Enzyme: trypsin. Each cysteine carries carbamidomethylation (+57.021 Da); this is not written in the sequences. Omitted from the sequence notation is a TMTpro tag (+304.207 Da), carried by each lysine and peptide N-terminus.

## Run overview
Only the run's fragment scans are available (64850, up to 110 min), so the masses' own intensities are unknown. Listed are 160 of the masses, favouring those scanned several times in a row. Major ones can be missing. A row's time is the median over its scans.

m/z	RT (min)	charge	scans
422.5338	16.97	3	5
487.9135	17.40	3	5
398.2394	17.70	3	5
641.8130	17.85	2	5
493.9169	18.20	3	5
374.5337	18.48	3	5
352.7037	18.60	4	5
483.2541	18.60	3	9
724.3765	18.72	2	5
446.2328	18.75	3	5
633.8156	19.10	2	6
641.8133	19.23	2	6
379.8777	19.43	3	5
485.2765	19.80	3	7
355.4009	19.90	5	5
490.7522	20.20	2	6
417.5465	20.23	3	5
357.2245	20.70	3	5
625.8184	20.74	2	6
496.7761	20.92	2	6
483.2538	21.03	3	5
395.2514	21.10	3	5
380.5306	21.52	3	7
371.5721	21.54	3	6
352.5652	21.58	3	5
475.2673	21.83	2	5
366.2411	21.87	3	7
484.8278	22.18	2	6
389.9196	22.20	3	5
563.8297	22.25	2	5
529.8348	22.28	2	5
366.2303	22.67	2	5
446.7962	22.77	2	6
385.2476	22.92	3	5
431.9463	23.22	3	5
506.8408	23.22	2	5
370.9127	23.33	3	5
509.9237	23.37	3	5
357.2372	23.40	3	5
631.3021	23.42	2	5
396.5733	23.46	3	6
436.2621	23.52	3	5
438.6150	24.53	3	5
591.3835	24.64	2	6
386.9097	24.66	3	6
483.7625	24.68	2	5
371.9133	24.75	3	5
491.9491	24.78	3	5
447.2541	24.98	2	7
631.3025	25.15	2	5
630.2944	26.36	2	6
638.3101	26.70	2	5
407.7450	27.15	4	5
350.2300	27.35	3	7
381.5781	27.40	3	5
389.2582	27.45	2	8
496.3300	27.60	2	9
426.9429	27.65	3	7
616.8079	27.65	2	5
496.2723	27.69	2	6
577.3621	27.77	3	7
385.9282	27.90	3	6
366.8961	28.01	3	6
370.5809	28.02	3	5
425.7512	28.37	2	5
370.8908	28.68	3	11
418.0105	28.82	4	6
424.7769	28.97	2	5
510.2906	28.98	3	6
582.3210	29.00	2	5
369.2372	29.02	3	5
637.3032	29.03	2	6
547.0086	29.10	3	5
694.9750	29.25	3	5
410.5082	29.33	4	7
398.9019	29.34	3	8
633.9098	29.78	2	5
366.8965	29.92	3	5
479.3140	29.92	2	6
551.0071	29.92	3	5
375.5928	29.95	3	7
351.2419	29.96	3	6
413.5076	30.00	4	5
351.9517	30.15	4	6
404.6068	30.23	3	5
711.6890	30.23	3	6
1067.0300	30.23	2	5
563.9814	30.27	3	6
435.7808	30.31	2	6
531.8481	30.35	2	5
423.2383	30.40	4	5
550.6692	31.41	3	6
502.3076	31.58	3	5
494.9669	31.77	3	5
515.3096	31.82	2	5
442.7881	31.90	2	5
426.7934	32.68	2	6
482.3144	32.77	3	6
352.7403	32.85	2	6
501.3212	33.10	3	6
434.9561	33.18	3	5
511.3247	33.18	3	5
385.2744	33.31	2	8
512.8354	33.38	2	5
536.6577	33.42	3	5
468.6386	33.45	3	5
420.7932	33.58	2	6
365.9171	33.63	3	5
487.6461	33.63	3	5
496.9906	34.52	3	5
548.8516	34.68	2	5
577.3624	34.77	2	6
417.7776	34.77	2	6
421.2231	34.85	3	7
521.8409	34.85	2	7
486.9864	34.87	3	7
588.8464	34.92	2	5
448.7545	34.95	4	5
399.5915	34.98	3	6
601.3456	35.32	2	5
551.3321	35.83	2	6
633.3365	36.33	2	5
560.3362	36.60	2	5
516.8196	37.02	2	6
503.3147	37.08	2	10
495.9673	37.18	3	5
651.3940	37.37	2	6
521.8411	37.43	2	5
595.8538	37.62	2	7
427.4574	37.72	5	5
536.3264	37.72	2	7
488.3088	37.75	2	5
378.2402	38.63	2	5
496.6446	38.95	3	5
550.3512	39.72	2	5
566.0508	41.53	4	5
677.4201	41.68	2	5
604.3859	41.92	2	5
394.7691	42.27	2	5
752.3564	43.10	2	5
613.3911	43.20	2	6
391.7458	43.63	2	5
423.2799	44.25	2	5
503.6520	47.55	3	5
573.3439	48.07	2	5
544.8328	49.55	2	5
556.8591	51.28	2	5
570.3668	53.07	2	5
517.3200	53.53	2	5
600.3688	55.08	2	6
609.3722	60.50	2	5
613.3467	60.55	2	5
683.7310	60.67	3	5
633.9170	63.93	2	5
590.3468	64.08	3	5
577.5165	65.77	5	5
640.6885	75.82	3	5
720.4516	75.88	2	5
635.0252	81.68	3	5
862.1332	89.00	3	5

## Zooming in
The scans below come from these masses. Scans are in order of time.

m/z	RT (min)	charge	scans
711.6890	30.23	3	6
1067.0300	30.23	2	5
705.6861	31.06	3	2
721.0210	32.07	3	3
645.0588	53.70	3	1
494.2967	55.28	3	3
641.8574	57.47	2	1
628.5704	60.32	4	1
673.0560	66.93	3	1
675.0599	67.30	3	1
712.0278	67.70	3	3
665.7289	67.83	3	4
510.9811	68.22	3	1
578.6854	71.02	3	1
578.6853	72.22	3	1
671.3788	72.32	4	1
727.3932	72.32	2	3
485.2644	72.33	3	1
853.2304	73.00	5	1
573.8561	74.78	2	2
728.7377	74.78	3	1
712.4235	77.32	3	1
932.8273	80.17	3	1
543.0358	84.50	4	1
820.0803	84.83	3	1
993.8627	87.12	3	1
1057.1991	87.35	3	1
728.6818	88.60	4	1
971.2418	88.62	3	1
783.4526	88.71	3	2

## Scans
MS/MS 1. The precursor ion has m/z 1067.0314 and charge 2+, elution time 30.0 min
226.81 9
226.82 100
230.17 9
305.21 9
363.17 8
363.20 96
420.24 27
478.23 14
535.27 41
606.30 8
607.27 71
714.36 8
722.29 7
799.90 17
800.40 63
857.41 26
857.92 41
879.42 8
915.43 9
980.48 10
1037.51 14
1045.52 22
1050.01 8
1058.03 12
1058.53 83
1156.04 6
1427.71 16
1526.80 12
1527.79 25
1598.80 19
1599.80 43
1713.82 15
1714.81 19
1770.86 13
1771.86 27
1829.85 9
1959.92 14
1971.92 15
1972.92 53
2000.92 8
Candidates: {"DDATGNKTDEDSTR": "99%"}
Peak labels: 363.20 -> y3 | 478.23 -> y4 | 607.27 -> y5 | 722.29 -> y6 | 1598.80 -> y12 | 799.90 -> y12(2+) | 1713.82 -> y13 | 857.41 -> y13(2+) | 420.24 -> b1 | 535.27 -> b2 | 606.30 -> b3 | 1526.80 -> b9 | 1770.86 -> b11 | 1058.03 -> prec-18(2+) | 1058.53 -> prec-17(2+) | 305.21 -> cleaved tag | 857.92 -> y13(2+) iso1 | 1714.81 -> y13 iso1 | 1771.86 -> b11 iso1

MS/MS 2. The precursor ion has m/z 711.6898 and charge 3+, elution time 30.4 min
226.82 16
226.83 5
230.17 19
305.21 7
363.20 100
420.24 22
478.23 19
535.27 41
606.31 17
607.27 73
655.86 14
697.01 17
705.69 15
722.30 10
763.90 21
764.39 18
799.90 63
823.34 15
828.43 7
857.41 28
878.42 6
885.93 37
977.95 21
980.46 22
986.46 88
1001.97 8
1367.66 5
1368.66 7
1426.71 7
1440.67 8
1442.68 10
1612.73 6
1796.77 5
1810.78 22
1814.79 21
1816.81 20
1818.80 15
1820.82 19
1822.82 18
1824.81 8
The same neutral mass as scan 1, in a different charge state and at about the same time. Recurring here: scan 1's b2, b3, y3, y4, y5, y6, y12(2+) and y13(2+).
Candidates: {"DDATGNKTDEDSTR": "99%"}
Peak labels: 363.20 -> y3 | 478.23 -> y4 | 607.27 -> y5 | 722.30 -> y6 | 823.34 -> y7 | 1426.71 -> y10 | 799.90 -> y12(2+) | 857.41 -> y13(2+) | 420.24 -> b1 | 535.27 -> b2 | 606.31 -> b3 | 878.42 -> b6 | 655.86 -> b7(2+) | 763.90 -> b9(2+) | 828.43 -> b10(2+) | 885.93 -> b11(2+) | 705.69 -> prec-18(3+) | 305.21 -> cleaved tag

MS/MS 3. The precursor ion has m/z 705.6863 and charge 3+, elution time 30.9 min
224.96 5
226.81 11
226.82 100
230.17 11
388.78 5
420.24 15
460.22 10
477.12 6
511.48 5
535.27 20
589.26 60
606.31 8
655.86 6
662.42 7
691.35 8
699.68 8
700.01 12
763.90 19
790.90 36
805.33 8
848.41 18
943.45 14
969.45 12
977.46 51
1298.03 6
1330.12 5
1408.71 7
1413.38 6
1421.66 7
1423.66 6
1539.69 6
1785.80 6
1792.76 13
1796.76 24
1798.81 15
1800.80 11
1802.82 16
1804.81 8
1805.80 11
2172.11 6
Candidates: {"DDATGNKTDED[Dehydrated]STR": "30%", "DDATGNKTDEDST[Dehydrated]R": "30%", "DDATGNKTDEDS[Dehydrated]TR": "20%"}
Peak labels (first sequence): 460.22 -> y4 | 589.26 -> y5 | 805.33 -> y7 | 1408.71 -> y10 | 790.90 -> y12(2+) | 848.41 -> y13(2+) | 420.24 -> b1 | 535.27 -> b2 | 606.31 -> b3 | 655.86 -> b7(2+) | 763.90 -> b9(2+) | 699.68 -> prec-18(3+) | 700.01 -> prec-17(3+)

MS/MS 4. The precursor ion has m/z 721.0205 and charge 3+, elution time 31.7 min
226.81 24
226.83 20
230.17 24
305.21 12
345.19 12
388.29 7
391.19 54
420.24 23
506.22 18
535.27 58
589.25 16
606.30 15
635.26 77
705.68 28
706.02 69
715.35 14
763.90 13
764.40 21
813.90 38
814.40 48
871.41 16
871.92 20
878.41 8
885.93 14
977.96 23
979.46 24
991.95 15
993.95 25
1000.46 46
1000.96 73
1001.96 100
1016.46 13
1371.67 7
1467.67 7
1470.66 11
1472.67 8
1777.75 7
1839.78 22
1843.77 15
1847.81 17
Against scan 1, the neutral mass is about 27.99 Da heavier. Shared peaks include scan 1's b1, b2 and b3. Shifted by that mass, divided by the ion's charge: scan 1's y3 to 391.19, y4 to 506.22, y5 to 635.26, y12(2+) to 813.90, y13(2+) to 871.41.
Candidates: {"DDATGNKTDEDS[Formyl]TR": "50%", "DDATGNKTDEDST[Formyl]R": "35%"}
Peak labels (first sequence): 391.19 -> y3 | 506.22 -> y4 | 635.26 -> y5 | 813.90 -> y12(2+) | 871.41 -> y13(2+) | 420.24 -> b1 | 535.27 -> b2 | 606.30 -> b3 | 878.41 -> b6 | 763.90 -> b9(2+) | 885.93 -> b11(2+) | 715.35 -> prec-17(3+) | 305.21 -> cleaved tag | 764.40 -> b9(2+) iso1 | 814.40 -> y12(2+) iso1 | 871.92 -> y13(2+) iso1

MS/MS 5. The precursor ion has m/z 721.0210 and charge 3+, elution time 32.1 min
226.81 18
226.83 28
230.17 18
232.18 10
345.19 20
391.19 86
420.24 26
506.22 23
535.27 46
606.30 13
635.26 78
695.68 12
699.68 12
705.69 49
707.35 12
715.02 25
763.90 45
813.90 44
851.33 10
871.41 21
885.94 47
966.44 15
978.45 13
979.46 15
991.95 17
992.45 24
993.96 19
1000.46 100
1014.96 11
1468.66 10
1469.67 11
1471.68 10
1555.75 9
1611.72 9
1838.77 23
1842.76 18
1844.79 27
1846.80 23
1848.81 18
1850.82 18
Against scan 1, this peptide measures about 27.99 Da heavier. The peaks in common include scan 1's b1, b2 and b3. Shifted by that mass, divided by the ion's charge: that scan's y3 to 391.19, y4 to 506.22, y5 to 635.26, y12(2+) to 813.90, y13(2+) to 871.41.
Candidates: {"DDATGNKTDEDS[Formyl]TR": "50%", "DDATGNKTDEDST[Formyl]R": "35%"}
Peak labels (first sequence): 391.19 -> y3 | 506.22 -> y4 | 635.26 -> y5 | 851.33 -> y7 | 1555.75 -> y11 | 813.90 -> y12(2+) | 871.41 -> y13(2+) | 420.24 -> b1 | 535.27 -> b2 | 606.30 -> b3 | 707.35 -> b4 | 763.90 -> b9(2+) | 885.94 -> b11(2+) | 715.02 -> prec-18(3+)

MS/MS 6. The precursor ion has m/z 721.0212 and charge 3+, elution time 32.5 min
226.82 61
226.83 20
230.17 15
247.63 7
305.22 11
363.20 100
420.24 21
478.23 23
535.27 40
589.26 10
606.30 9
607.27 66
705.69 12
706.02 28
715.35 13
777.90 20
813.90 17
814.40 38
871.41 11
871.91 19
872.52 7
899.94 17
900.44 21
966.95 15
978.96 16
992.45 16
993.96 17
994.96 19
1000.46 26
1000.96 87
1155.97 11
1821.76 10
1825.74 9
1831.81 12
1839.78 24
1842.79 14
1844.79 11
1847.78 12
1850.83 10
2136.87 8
Candidates: {"DDAT[Formyl]GNKTDEDSTR": "45%", "DDATGNKT[Formyl]DEDSTR": "40%"}
Peak labels (first sequence): 363.20 -> y3 | 478.23 -> y4 | 607.27 -> y5 | 813.90 -> y12(2+) | 871.41 -> y13(2+) | 420.24 -> b1 | 535.27 -> b2 | 606.30 -> b3 | 777.90 -> b9(2+) | 899.94 -> b11(2+) | 589.26 -> y5-18 | 715.35 -> prec-17(3+) | 305.22 -> cleaved tag | 871.91 -> y13(2+) iso1 | 900.44 -> b11(2+) iso1

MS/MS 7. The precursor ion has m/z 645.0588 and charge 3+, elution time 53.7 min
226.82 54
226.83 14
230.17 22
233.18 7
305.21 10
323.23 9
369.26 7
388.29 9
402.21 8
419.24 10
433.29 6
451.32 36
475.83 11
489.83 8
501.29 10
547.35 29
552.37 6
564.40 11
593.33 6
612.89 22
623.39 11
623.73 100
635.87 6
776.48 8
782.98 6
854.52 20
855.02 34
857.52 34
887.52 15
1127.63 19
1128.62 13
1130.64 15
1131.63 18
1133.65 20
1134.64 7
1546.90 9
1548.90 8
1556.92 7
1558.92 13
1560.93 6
Candidates: {"KAGIDM[Oxidation]ELK": "90%"}
Peak labels: 451.32 -> y1 | 564.40 -> y2 | 369.26 -> b1(2+) | 433.29 -> b3(2+) | 489.83 -> b4(2+) | 547.35 -> b5(2+) | 776.48 -> y4-64 | 623.73 -> prec-64(3+) | 305.21 -> cleaved tag

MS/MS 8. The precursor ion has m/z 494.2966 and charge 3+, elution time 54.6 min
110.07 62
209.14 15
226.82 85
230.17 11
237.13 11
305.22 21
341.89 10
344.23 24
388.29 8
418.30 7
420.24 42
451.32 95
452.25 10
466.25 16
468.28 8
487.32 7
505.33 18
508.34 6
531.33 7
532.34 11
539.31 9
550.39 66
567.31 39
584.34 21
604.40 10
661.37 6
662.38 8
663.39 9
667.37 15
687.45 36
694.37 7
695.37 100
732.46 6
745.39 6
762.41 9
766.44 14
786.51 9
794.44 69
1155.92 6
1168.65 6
Candidates: {"DFQVHVK": "99%"}
Peak labels: 451.32 -> y1 | 550.39 -> y2 | 687.45 -> y3 | 344.23 -> y3(2+) | 786.51 -> y4 | 531.33 -> y6(2+) | 420.24 -> b1 | 567.31 -> b2 | 695.37 -> b3 | 794.44 -> b4 | 466.25 -> b5(2+) | 539.31 -> a2 | 667.37 -> a3 | 766.44 -> a4 | 209.14 -> int. VH-28 | 237.13 -> int. VH | 110.07 -> H immonium | 305.22 -> cleaved tag

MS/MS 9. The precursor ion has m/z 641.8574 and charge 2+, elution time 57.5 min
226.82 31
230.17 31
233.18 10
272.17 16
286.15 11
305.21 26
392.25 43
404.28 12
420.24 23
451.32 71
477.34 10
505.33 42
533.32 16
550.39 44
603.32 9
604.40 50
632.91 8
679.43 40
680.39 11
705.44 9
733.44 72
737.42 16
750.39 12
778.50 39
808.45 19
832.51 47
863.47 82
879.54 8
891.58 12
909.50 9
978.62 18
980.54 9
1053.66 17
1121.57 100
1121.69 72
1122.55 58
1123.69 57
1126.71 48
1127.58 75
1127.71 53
Candidates: {"DLFGATAQR": "99%"}
Peak labels: 603.32 -> y6 | 750.39 -> y7 | 863.47 -> y8 | 420.24 -> b1 | 533.32 -> b2 | 680.39 -> b3 | 737.42 -> b4 | 808.45 -> b5 | 909.50 -> b6 | 980.54 -> b7 | 286.15 -> y2-17 | 392.25 -> a1 | 505.33 -> a2 | 305.21 -> cleaved tag

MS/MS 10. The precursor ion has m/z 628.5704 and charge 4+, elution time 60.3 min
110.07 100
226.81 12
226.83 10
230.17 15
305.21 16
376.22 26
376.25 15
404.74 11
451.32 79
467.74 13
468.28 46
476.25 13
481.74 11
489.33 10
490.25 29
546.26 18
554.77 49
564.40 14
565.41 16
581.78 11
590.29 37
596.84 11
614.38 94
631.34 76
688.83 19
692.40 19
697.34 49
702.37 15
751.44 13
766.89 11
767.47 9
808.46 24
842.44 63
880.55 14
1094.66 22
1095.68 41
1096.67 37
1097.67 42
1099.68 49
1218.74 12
Candidates: {"YYPNHEAVDFYGHYK": "99%"}
Peak labels: 451.32 -> y1 | 614.38 -> y2 | 751.44 -> y3 | 376.22 -> y3(2+) | 808.46 -> y4 | 404.74 -> y4(2+) | 702.37 -> y9(2+) | 766.89 -> y10(2+) | 468.28 -> b1 | 631.34 -> b2 | 842.44 -> b4 | 490.25 -> b5(2+) | 554.77 -> b6(2+) | 590.29 -> b7(2+) | 697.34 -> b9(2+) | 481.74 -> b5-17(2+) | 546.26 -> b6-17(2+) | 581.78 -> b7-17(2+) | 688.83 -> b9-17(2+) | 110.07 -> H immonium | 305.21 -> cleaved tag

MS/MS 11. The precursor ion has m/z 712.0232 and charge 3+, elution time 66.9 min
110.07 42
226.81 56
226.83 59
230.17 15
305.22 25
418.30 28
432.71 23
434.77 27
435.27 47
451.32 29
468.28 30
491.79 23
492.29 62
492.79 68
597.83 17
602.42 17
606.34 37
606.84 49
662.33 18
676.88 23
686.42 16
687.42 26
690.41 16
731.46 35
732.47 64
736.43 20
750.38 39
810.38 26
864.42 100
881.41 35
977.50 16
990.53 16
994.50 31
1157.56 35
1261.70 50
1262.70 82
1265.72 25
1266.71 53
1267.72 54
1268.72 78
Candidates: {"YD[Dehydrated]ANNIYLAANYGETR": "40%"}
Peak labels: 810.38 -> y7 | 881.41 -> y8 | 994.50 -> y9 | 1157.56 -> y10 | 468.28 -> b1 | 750.38 -> b4 | 864.42 -> b5 | 977.50 -> b6 | 305.22 -> cleaved tag

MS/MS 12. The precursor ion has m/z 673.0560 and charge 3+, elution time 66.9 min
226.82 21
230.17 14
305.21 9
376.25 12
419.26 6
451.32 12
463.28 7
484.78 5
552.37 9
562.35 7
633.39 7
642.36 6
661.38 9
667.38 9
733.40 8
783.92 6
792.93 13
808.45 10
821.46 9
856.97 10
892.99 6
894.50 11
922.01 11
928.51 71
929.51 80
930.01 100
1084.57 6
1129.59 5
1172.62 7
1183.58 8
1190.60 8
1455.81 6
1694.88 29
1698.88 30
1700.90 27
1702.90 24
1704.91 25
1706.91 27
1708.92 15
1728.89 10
Candidates: {"ASVAQNVILNETK with a sodium ion in place of a proton (+21.982 Da) (unlocalised)": "40%"}
Peak labels: 451.32 -> y1 | 552.37 -> y2 | 1455.81 -> y10 | 821.46 -> y12(2+) | 376.25 -> b1 | 463.28 -> b2 | 562.35 -> b3 | 633.39 -> b4 | 667.38 -> prec-17(3+) | 305.21 -> cleaved tag

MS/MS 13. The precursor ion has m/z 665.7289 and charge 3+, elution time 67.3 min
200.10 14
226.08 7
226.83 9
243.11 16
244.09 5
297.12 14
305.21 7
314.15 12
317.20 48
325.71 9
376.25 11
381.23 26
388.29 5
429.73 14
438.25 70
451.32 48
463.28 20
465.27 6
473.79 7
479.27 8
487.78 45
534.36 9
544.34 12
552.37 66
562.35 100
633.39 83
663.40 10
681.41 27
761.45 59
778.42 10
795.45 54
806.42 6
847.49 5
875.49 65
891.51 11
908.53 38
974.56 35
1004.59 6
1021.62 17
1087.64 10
Candidates: {"ASVAQNVILNETK": "99%"}
Peak labels: 451.32 -> y1 | 552.37 -> y2 | 681.41 -> y3 | 795.45 -> y4 | 908.53 -> y5 | 1021.62 -> y6 | 376.25 -> b1 | 463.28 -> b2 | 562.35 -> b3 | 633.39 -> b4 | 761.45 -> b5 | 875.49 -> b6 | 974.56 -> b7 | 1087.64 -> b8 | 663.40 -> y3-18 | 778.42 -> y4-17 | 891.51 -> y5-17 | 1004.59 -> y6-17 | 544.34 -> b3-18 | 534.36 -> a3 | 847.49 -> a6 | 200.10 -> int. AQ | 226.08 -> int. NE-18 | 243.11 -> int. QN | 244.09 -> int. NE | 314.15 -> int. AQN | 305.21 -> cleaved tag

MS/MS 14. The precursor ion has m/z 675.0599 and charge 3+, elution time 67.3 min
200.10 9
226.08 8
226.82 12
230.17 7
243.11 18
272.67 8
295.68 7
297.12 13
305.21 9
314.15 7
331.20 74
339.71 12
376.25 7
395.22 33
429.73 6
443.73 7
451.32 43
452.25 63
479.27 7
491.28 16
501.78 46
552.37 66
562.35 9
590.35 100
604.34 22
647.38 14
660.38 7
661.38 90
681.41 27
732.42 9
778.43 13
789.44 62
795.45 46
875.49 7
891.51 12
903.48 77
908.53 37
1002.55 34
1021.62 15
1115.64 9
Compared with scan 13, the neutral mass is about 27.99 Da heavier. Recurring here: scan 13's b1, y1, y2, y3, y4, y5 and y6. Shifted by that mass: that scan's b2 to 491.28, b3 to 590.35, b4 to 661.38, b5 to 789.44, b6 to 903.48.
Candidates: {"AS[Formyl]VAQNVILNETK": "90%"}
Peak labels: 451.32 -> y1 | 552.37 -> y2 | 681.41 -> y3 | 795.45 -> y4 | 908.53 -> y5 | 1021.62 -> y6 | 376.25 -> b1 | 491.28 -> b2 | 590.35 -> b3 | 661.38 -> b4 | 789.44 -> b5 | 903.48 -> b6 | 1002.55 -> b7 | 1115.64 -> b8 | 778.43 -> y4-17 | 891.51 -> y5-17 | 562.35 -> a3 | 875.49 -> a6 | 200.10 -> int. AQ | 243.11 -> int. QN | 314.15 -> int. AQN | 305.21 -> cleaved tag

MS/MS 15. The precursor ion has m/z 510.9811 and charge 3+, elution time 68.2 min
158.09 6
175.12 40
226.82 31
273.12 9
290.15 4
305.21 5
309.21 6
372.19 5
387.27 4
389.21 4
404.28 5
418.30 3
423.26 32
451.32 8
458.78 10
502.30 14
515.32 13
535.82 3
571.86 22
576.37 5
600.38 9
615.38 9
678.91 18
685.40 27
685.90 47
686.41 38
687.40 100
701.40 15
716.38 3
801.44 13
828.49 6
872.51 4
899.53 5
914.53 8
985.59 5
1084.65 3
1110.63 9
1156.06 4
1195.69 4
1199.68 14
Candidates: {"VGRIDAILVDR": "99%"}
Peak labels: 175.12 -> y1 | 290.15 -> y2 | 389.21 -> y3 | 502.30 -> y4 | 615.38 -> y5 | 686.41 -> y6 | 801.44 -> y7 | 914.53 -> y8 | 535.82 -> y9(2+) | 404.28 -> b1 | 309.21 -> b3(2+) | 423.26 -> b5(2+) | 458.78 -> b6(2+) | 515.32 -> b7(2+) | 571.86 -> b8(2+) | 678.91 -> b10(2+) | 158.09 -> y1-17 | 273.12 -> y2-17 | 372.19 -> y3-17 | 1110.63 -> y10-17 | 600.38 -> b3-17 | 828.49 -> b5-17 | 899.53 -> b6-17 | 305.21 -> cleaved tag

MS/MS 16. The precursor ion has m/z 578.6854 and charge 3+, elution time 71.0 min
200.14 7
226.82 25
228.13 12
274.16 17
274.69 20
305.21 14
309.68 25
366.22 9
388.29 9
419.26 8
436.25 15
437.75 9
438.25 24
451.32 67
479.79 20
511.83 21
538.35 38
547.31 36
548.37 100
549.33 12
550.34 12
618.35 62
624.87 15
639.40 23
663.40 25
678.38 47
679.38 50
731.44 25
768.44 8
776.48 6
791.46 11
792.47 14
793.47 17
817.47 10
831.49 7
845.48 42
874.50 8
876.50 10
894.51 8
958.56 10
Candidates: {"NQALNLIDPK": "99%"}
Peak labels: 451.32 -> y1 | 548.37 -> y2 | 274.69 -> y2(2+) | 663.40 -> y3 | 776.48 -> y4 | 419.26 -> b1 | 547.31 -> b2 | 618.35 -> b3 | 731.44 -> b4 | 845.48 -> b5 | 958.56 -> b6 | 550.34 -> y7-17(2+) | 200.14 -> int. LN-28 | 228.13 -> int. LN | 305.21 -> cleaved tag
Likely interfering peptide: MLELTAETSK, charge 3, m/z 577.67; its peaks: 538.35 -> y2 | 639.40 -> y3 | 678.38 -> b3 | 768.44 -> y4 | 791.46 -> b4

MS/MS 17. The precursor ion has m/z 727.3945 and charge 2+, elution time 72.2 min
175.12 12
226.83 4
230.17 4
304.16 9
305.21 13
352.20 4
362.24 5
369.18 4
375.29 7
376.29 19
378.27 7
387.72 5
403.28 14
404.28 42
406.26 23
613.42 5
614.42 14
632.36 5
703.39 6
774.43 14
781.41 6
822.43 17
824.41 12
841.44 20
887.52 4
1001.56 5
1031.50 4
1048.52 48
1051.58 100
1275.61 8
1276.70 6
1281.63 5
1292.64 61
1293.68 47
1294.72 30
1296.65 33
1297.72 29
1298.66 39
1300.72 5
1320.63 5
Candidates: {"TPEAALNFMR": "99%"}
Peak labels: 175.12 -> y1 | 822.43 -> y7 | 1048.52 -> y9 | 406.26 -> b1 | 632.36 -> b3 | 703.39 -> b4 | 774.43 -> b5 | 887.52 -> b6 | 1001.56 -> b7 | 1031.50 -> y9-17 | 378.27 -> a1 | 369.18 -> int. PEAA | 305.21 -> cleaved tag

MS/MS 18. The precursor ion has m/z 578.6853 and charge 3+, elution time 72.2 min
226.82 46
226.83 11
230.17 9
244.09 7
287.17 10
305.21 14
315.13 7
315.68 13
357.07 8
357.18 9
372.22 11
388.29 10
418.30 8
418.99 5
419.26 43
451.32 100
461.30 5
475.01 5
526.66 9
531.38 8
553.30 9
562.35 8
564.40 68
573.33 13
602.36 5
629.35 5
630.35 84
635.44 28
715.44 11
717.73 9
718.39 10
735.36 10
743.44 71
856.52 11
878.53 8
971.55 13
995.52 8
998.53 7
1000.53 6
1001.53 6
Candidates: {"NPGGLLDQAIK": "99%"}
Peak labels: 451.32 -> y1 | 564.40 -> y2 | 635.44 -> y3 | 878.53 -> y5 | 419.26 -> b1 | 573.33 -> b3 | 630.35 -> b4 | 743.44 -> b5 | 856.52 -> b6 | 971.55 -> b7 | 602.36 -> a4 | 715.44 -> a5 | 244.09 -> int. DQ | 315.13 -> int. DQA | 357.18 -> int. LDQ | 553.30 -> int. PGGLLD | 305.21 -> cleaved tag

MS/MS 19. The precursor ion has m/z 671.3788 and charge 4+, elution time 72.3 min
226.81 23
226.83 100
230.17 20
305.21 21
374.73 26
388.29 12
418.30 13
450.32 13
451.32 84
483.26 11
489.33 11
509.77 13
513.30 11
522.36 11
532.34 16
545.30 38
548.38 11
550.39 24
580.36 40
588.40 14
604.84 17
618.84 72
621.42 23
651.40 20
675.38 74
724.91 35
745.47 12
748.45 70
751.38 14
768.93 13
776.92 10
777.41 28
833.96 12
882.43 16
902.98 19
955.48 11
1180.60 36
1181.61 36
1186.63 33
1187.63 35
Candidates: {"RAQSVENFLVSQGTLPAEK": "98%"}
Peak labels: 451.32 -> y1 | 580.36 -> y2 | 651.40 -> y3 | 748.45 -> y4 | 374.73 -> y4(2+) | 545.30 -> b7(2+) | 618.84 -> b8(2+) | 675.38 -> b9(2+) | 724.91 -> b10(2+) | 902.98 -> b14-17(2+) | 305.21 -> cleaved tag

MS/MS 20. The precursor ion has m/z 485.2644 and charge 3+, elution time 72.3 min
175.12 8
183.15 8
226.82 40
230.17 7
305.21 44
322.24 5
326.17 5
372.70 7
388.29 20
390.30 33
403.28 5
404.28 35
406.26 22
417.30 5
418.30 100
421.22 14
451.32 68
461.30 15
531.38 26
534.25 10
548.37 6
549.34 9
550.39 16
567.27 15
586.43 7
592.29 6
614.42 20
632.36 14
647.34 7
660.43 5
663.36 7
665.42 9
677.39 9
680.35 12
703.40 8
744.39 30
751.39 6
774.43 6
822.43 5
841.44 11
Same neutral mass as scan 17, at another charge and at about the same time. Recurring here: that scan's b1, b3, b4, b5, y1 and y7.
Candidates: {"TPEAALNFMR": "90%"}
Peak labels: 175.12 -> y1 | 567.27 -> y4 | 680.35 -> y5 | 751.39 -> y6 | 822.43 -> y7 | 406.26 -> b1 | 632.36 -> b3 | 703.40 -> b4 | 774.43 -> b5 | 305.21 -> cleaved tag
Likely interfering peptide: VPLPPLTEER, charge 3, m/z 485.62; its peaks: 534.25 -> y4 | 614.42 -> b3 | 647.34 -> y5 | 744.39 -> y6 | 841.44 -> y7

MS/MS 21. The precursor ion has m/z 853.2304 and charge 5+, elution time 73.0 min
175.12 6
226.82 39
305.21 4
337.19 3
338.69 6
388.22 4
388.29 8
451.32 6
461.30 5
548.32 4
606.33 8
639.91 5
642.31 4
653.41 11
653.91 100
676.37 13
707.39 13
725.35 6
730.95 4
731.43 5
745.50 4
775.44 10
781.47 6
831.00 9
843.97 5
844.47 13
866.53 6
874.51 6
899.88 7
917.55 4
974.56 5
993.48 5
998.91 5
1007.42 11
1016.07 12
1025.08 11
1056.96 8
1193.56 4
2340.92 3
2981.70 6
Candidates: unknown

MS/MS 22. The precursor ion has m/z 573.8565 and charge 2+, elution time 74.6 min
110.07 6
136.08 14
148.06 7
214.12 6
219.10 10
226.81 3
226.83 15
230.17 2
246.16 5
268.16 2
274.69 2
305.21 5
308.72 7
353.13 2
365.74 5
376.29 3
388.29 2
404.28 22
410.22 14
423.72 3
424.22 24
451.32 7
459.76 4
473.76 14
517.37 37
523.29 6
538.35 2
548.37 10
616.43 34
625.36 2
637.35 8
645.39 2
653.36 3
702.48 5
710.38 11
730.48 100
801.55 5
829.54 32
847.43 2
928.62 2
Candidates: {"VIVNVVAE": "99%"}
Peak labels: 148.06 -> y1 | 219.10 -> y2 | 404.28 -> b1 | 517.37 -> b2 | 616.43 -> b3 | 730.48 -> b4 | 829.54 -> b5 | 928.62 -> b6 | 376.29 -> a1 | 702.48 -> a4 | 801.55 -> a5 | 214.12 -> int. VN | 305.21 -> cleaved tag

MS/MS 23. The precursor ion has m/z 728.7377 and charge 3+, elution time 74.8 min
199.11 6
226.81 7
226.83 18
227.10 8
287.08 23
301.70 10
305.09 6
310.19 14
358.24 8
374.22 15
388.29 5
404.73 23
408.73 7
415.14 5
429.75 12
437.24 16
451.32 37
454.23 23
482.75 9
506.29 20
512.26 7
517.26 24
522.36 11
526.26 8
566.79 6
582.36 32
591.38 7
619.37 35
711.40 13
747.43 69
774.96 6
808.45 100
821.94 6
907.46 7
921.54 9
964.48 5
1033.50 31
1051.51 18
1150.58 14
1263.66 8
Candidates: {"SNIQCGSVLLPEMK": "99%"}
Peak labels: 451.32 -> y1 | 582.36 -> y2 | 711.40 -> y3 | 808.45 -> y4 | 404.73 -> y4(2+) | 921.54 -> y5 | 506.29 -> b2 | 619.37 -> b3 | 747.43 -> b4 | 907.46 -> b5 | 964.48 -> b6 | 1051.51 -> b7 | 1150.58 -> b8 | 1263.66 -> b9 | 1033.50 -> b7-18 | 591.38 -> a3 | 199.11 -> int. PE-28 | 227.10 -> int. PE | 287.08 -> int. CGS-18 | 305.09 -> int. CGS

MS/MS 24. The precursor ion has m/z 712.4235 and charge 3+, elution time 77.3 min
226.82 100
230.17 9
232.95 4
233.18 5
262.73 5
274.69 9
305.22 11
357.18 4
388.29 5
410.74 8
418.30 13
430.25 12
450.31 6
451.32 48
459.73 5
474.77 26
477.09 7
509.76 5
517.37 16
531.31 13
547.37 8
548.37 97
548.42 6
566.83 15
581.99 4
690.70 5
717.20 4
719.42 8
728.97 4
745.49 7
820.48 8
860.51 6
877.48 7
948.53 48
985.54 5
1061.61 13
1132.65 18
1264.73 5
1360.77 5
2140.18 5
Candidates: {"IVSN[Deamidated]TGALALDQVPK": "95%"}
Peak labels: 451.32 -> y1 | 548.37 -> y2 | 274.69 -> y2(2+) | 418.30 -> b1 | 517.37 -> b2 | 719.42 -> b4 | 820.48 -> b5 | 877.48 -> b6 | 948.53 -> b7 | 1061.61 -> b8 | 1132.65 -> b9 | 1360.77 -> b11 | 357.18 -> int. LDQ | 305.22 -> cleaved tag

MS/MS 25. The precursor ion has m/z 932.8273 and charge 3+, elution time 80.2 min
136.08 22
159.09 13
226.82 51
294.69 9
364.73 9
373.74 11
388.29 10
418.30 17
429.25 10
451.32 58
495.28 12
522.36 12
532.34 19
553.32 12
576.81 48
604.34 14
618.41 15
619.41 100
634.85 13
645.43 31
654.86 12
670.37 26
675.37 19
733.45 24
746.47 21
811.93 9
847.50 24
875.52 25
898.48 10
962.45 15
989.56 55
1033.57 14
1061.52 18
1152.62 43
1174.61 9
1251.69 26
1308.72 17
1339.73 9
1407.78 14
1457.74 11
Candidates: {"RYVPVEGYAPWLVSGNASELER": "90%"}
Peak labels: 962.45 -> y9 | 1061.52 -> y10 | 1174.61 -> y11 | 1457.74 -> y13 | 553.32 -> b7(2+) | 634.85 -> b8(2+) | 1339.73 -> b9 | 670.37 -> b9(2+) | 811.93 -> b11(2+) | 136.08 -> Y immonium | 159.09 -> W immonium
Likely interfering peptide: INITENYVGVTGEAWNNPAK, charge 3, m/z 933.50; its peaks: 451.32 -> y1 | 522.36 -> y2 | 532.34 -> b2 | 619.41 -> y3 | 645.43 -> b3 | 733.45 -> y4 | 746.47 -> b4 | 847.50 -> y5 | 875.52 -> b5 | 989.56 -> b6 | 1033.57 -> y6 | 1152.62 -> b7 | 1251.69 -> b8 | 1308.72 -> b9 | 1407.78 -> b10

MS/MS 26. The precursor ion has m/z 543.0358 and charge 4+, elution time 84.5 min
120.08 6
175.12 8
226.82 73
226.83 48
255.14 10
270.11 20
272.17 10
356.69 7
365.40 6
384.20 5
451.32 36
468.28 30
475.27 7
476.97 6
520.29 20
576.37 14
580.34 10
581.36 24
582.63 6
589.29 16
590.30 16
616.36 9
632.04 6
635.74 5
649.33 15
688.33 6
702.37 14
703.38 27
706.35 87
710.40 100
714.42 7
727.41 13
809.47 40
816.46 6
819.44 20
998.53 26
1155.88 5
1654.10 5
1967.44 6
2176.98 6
Candidates: unknown
Seems to contain ions of: YIEVIGEFTPR, charge 3, m/z 543.30; its peaks: 175.12 -> y1 | 272.17 -> y2 | 520.29 -> y4 | 581.36 -> b2 | 649.33 -> y5 | 706.35 -> y6 | 710.40 -> b3 | 809.47 -> b4 | 819.44 -> y7

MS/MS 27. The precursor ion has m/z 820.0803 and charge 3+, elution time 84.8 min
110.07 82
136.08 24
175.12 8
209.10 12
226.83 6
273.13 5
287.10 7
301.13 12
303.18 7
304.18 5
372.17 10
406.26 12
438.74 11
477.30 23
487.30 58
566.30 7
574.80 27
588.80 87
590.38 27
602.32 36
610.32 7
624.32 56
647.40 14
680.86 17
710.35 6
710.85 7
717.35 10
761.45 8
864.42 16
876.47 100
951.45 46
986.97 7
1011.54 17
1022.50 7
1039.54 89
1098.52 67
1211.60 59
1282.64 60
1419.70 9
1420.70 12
Candidates: {"TALGNDYHALFSFDDALAGR": "99%"}
Peak labels: 175.12 -> y1 | 303.18 -> y3 | 487.30 -> y5 | 602.32 -> y6 | 717.35 -> y7 | 864.42 -> y8 | 951.45 -> y9 | 1098.52 -> y10 | 1211.60 -> y11 | 1282.64 -> y12 | 1419.70 -> y13 | 710.35 -> y13(2+) | 406.26 -> b1 | 477.30 -> b2 | 590.38 -> b3 | 647.40 -> b4 | 761.45 -> b5 | 876.47 -> b6 | 1039.54 -> b7 | 588.80 -> b8(2+) | 624.32 -> b9(2+) | 680.86 -> b10(2+) | 1011.54 -> a7 | 209.10 -> int. HA | 273.13 -> int. YH-28 | 287.10 -> int. GND | 301.13 -> int. YH | 372.17 -> int. YHA | 110.07 -> H immonium | 136.08 -> Y immonium | 710.85 -> y13(2+) iso1 | 1420.70 -> y13 iso1

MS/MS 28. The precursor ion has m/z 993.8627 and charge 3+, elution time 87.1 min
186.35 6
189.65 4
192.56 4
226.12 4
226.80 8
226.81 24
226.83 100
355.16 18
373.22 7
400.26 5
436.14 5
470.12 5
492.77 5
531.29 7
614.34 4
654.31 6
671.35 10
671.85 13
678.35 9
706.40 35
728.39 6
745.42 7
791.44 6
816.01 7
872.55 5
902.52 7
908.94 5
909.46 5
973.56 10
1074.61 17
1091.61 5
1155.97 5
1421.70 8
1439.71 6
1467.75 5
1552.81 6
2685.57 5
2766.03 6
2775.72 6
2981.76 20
Candidates: {"TQTAPVATPQELANYDAIIFGTPTR": "90%"}
Peak labels: 373.22 -> y3 | 531.29 -> y5 | 678.35 -> y6 | 791.44 -> y7 | 706.40 -> b4 | 902.52 -> b6 | 973.56 -> b7 | 1074.61 -> b8 | 1421.70 -> y13-17 | 355.16 -> int. PQE

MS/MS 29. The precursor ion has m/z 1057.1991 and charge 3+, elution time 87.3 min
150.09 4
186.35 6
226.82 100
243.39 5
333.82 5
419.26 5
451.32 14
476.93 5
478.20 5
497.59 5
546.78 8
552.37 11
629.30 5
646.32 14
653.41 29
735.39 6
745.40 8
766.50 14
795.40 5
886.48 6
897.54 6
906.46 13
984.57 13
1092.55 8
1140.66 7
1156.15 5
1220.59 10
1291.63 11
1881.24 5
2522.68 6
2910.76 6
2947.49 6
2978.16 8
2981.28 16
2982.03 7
Candidates: {"NSQTGNWQAYDM[Oxidation]IAEGVSMITTK": "99%"}
Peak labels: 451.32 -> y1 | 552.37 -> y2 | 653.41 -> y3 | 766.50 -> y4 | 897.54 -> y5 | 984.57 -> y6 | 1140.66 -> y8 | 419.26 -> b1 | 735.39 -> b4 | 906.46 -> b6 | 1092.55 -> b7 | 1220.59 -> b8 | 1291.63 -> b9 | 478.20 -> int. QAYD

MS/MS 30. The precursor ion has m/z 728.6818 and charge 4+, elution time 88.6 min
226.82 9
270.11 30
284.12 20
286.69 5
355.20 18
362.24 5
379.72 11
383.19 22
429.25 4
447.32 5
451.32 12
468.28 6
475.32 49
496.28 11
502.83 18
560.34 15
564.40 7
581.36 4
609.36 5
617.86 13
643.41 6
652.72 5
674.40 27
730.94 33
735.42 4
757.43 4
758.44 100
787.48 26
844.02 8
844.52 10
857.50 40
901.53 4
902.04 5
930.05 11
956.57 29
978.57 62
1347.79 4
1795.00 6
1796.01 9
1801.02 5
Candidates: {"GLPADVVPGDILLLDDGRVQLK": "99%"}
Peak labels: 451.32 -> y1 | 564.40 -> y2 | 502.83 -> y6(2+) | 560.34 -> y7(2+) | 617.86 -> y8(2+) | 1347.79 -> y9 | 674.40 -> y9(2+) | 730.94 -> y10(2+) | 787.48 -> y11(2+) | 844.02 -> y12(2+) | 901.53 -> y13(2+) | 930.05 -> y14(2+) | 978.57 -> y15(2+) | 652.72 -> y15(3+) | 362.24 -> b1 | 475.32 -> b2 | 643.41 -> b4 | 758.44 -> b5 | 857.50 -> b6 | 956.57 -> b7 | 447.32 -> a2 | 270.11 -> int. PGD | 284.12 -> int. PAD | 383.19 -> int. PADV | 496.28 -> int. PGDIL | 609.36 -> int. PGDILL | 844.52 -> y12(2+) iso1 | 902.04 -> y13(2+) iso1

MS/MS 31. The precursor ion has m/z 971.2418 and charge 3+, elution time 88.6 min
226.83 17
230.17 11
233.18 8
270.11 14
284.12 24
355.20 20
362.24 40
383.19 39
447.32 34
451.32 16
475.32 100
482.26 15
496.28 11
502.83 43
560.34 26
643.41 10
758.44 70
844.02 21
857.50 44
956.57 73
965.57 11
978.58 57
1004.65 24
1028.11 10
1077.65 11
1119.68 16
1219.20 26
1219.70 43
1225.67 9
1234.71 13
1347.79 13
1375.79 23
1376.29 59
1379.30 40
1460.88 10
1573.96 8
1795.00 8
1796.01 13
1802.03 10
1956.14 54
Same neutral mass as scan 30, at another charge and at about the same time. Shared peaks include scan 30's b6, b7, y1, y6(2+), y7(2+), y9, y12(2+) and y15(2+).
Candidates: {"GLPADVVPGDILLLDDGRVQLK": "99%"}
Peak labels: 451.32 -> y1 | 1004.65 -> y6 | 502.83 -> y6(2+) | 1119.68 -> y7 | 560.34 -> y7(2+) | 1234.71 -> y8 | 1347.79 -> y9 | 1460.88 -> y10 | 1573.96 -> y11 | 844.02 -> y12(2+) | 1956.14 -> y15 | 978.58 -> y15(2+) | 1028.11 -> y16(2+) | 1077.65 -> y17(2+) | 1219.20 -> y20(2+) | 362.24 -> b1 | 475.32 -> b2 | 643.41 -> b4 | 758.44 -> b5 | 857.50 -> b6 | 956.57 -> b7 | 1225.67 -> b10 | 447.32 -> a2 | 965.57 -> prec-17(3+) | 270.11 -> int. PGD | 284.12 -> int. PAD | 383.19 -> int. PADV | 482.26 -> int. PADVV | 496.28 -> int. PGDIL | 1219.70 -> y20(2+) iso1

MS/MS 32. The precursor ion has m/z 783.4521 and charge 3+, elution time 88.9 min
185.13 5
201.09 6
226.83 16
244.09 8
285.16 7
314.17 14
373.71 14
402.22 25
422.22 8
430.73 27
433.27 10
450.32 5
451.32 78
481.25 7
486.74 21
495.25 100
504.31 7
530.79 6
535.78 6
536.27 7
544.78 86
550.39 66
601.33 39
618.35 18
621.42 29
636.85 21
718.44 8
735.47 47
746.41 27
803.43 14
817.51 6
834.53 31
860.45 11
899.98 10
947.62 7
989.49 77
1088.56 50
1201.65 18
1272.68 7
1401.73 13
Candidates: {"QANQGGEVLAEIVNAVK": "99%"}
Peak labels: 451.32 -> y1 | 550.39 -> y2 | 621.42 -> y3 | 735.47 -> y4 | 834.53 -> y5 | 947.62 -> y6 | 433.27 -> b1 | 504.31 -> b2 | 618.35 -> b3 | 746.41 -> b4 | 803.43 -> b5 | 860.45 -> b6 | 989.49 -> b7 | 1088.56 -> b8 | 1201.65 -> b9 | 1272.68 -> b10 | 1401.73 -> b11 | 718.44 -> y4-17 | 817.51 -> y5-17 | 601.33 -> b3-17 | 185.13 -> int. LA | 201.09 -> int. AE | 244.09 -> int. GGE | 285.16 -> int. VNA | 314.17 -> int. LAE

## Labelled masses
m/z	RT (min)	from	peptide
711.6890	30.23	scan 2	DDATGNKTDEDSTR
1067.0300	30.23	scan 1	DDATGNKTDEDSTR
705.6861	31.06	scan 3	DDATGNKTDED[Dehydrated]STR (site uncertain)
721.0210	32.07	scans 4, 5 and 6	DDATGNKTDEDS[Formyl]TR (site uncertain)
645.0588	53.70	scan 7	KAGIDM[Oxidation]ELK
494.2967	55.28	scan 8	DFQVHVK
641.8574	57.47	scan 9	DLFGATAQR
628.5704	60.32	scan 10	YYPNHEAVDFYGHYK
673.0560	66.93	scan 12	ASVAQNVILNETK + a sodium ion in place of a proton (+21.982 Da) (site open) (only a guess)
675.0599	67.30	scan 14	AS[Formyl]VAQNVILNETK
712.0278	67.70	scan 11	YD[Dehydrated]ANNIYLAANYGETR (only a guess)
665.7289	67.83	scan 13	ASVAQNVILNETK
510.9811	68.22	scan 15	VGRIDAILVDR
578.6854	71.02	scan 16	NQALNLIDPK
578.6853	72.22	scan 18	NPGGLLDQAIK
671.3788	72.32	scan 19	RAQSVENFLVSQGTLPAEK
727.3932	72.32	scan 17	TPEAALNFMR
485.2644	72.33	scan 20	TPEAALNFMR
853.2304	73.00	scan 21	not assigned
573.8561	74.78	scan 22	VIVNVVAE
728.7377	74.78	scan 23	SNIQCGSVLLPEMK
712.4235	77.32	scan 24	IVSN[Deamidated]TGALALDQVPK
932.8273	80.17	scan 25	RYVPVEGYAPWLVSGNASELER
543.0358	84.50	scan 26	not assigned
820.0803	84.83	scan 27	TALGNDYHALFSFDDALAGR
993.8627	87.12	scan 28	TQTAPVATPQELANYDAIIFGTPTR
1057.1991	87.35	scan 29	NSQTGNWQAYDM[Oxidation]IAEGVSMITTK
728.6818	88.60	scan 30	GLPADVVPGDILLLDDGRVQLK
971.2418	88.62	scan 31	GLPADVVPGDILLLDDGRVQLK
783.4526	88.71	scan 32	QANQGGEVLAEIVNAVK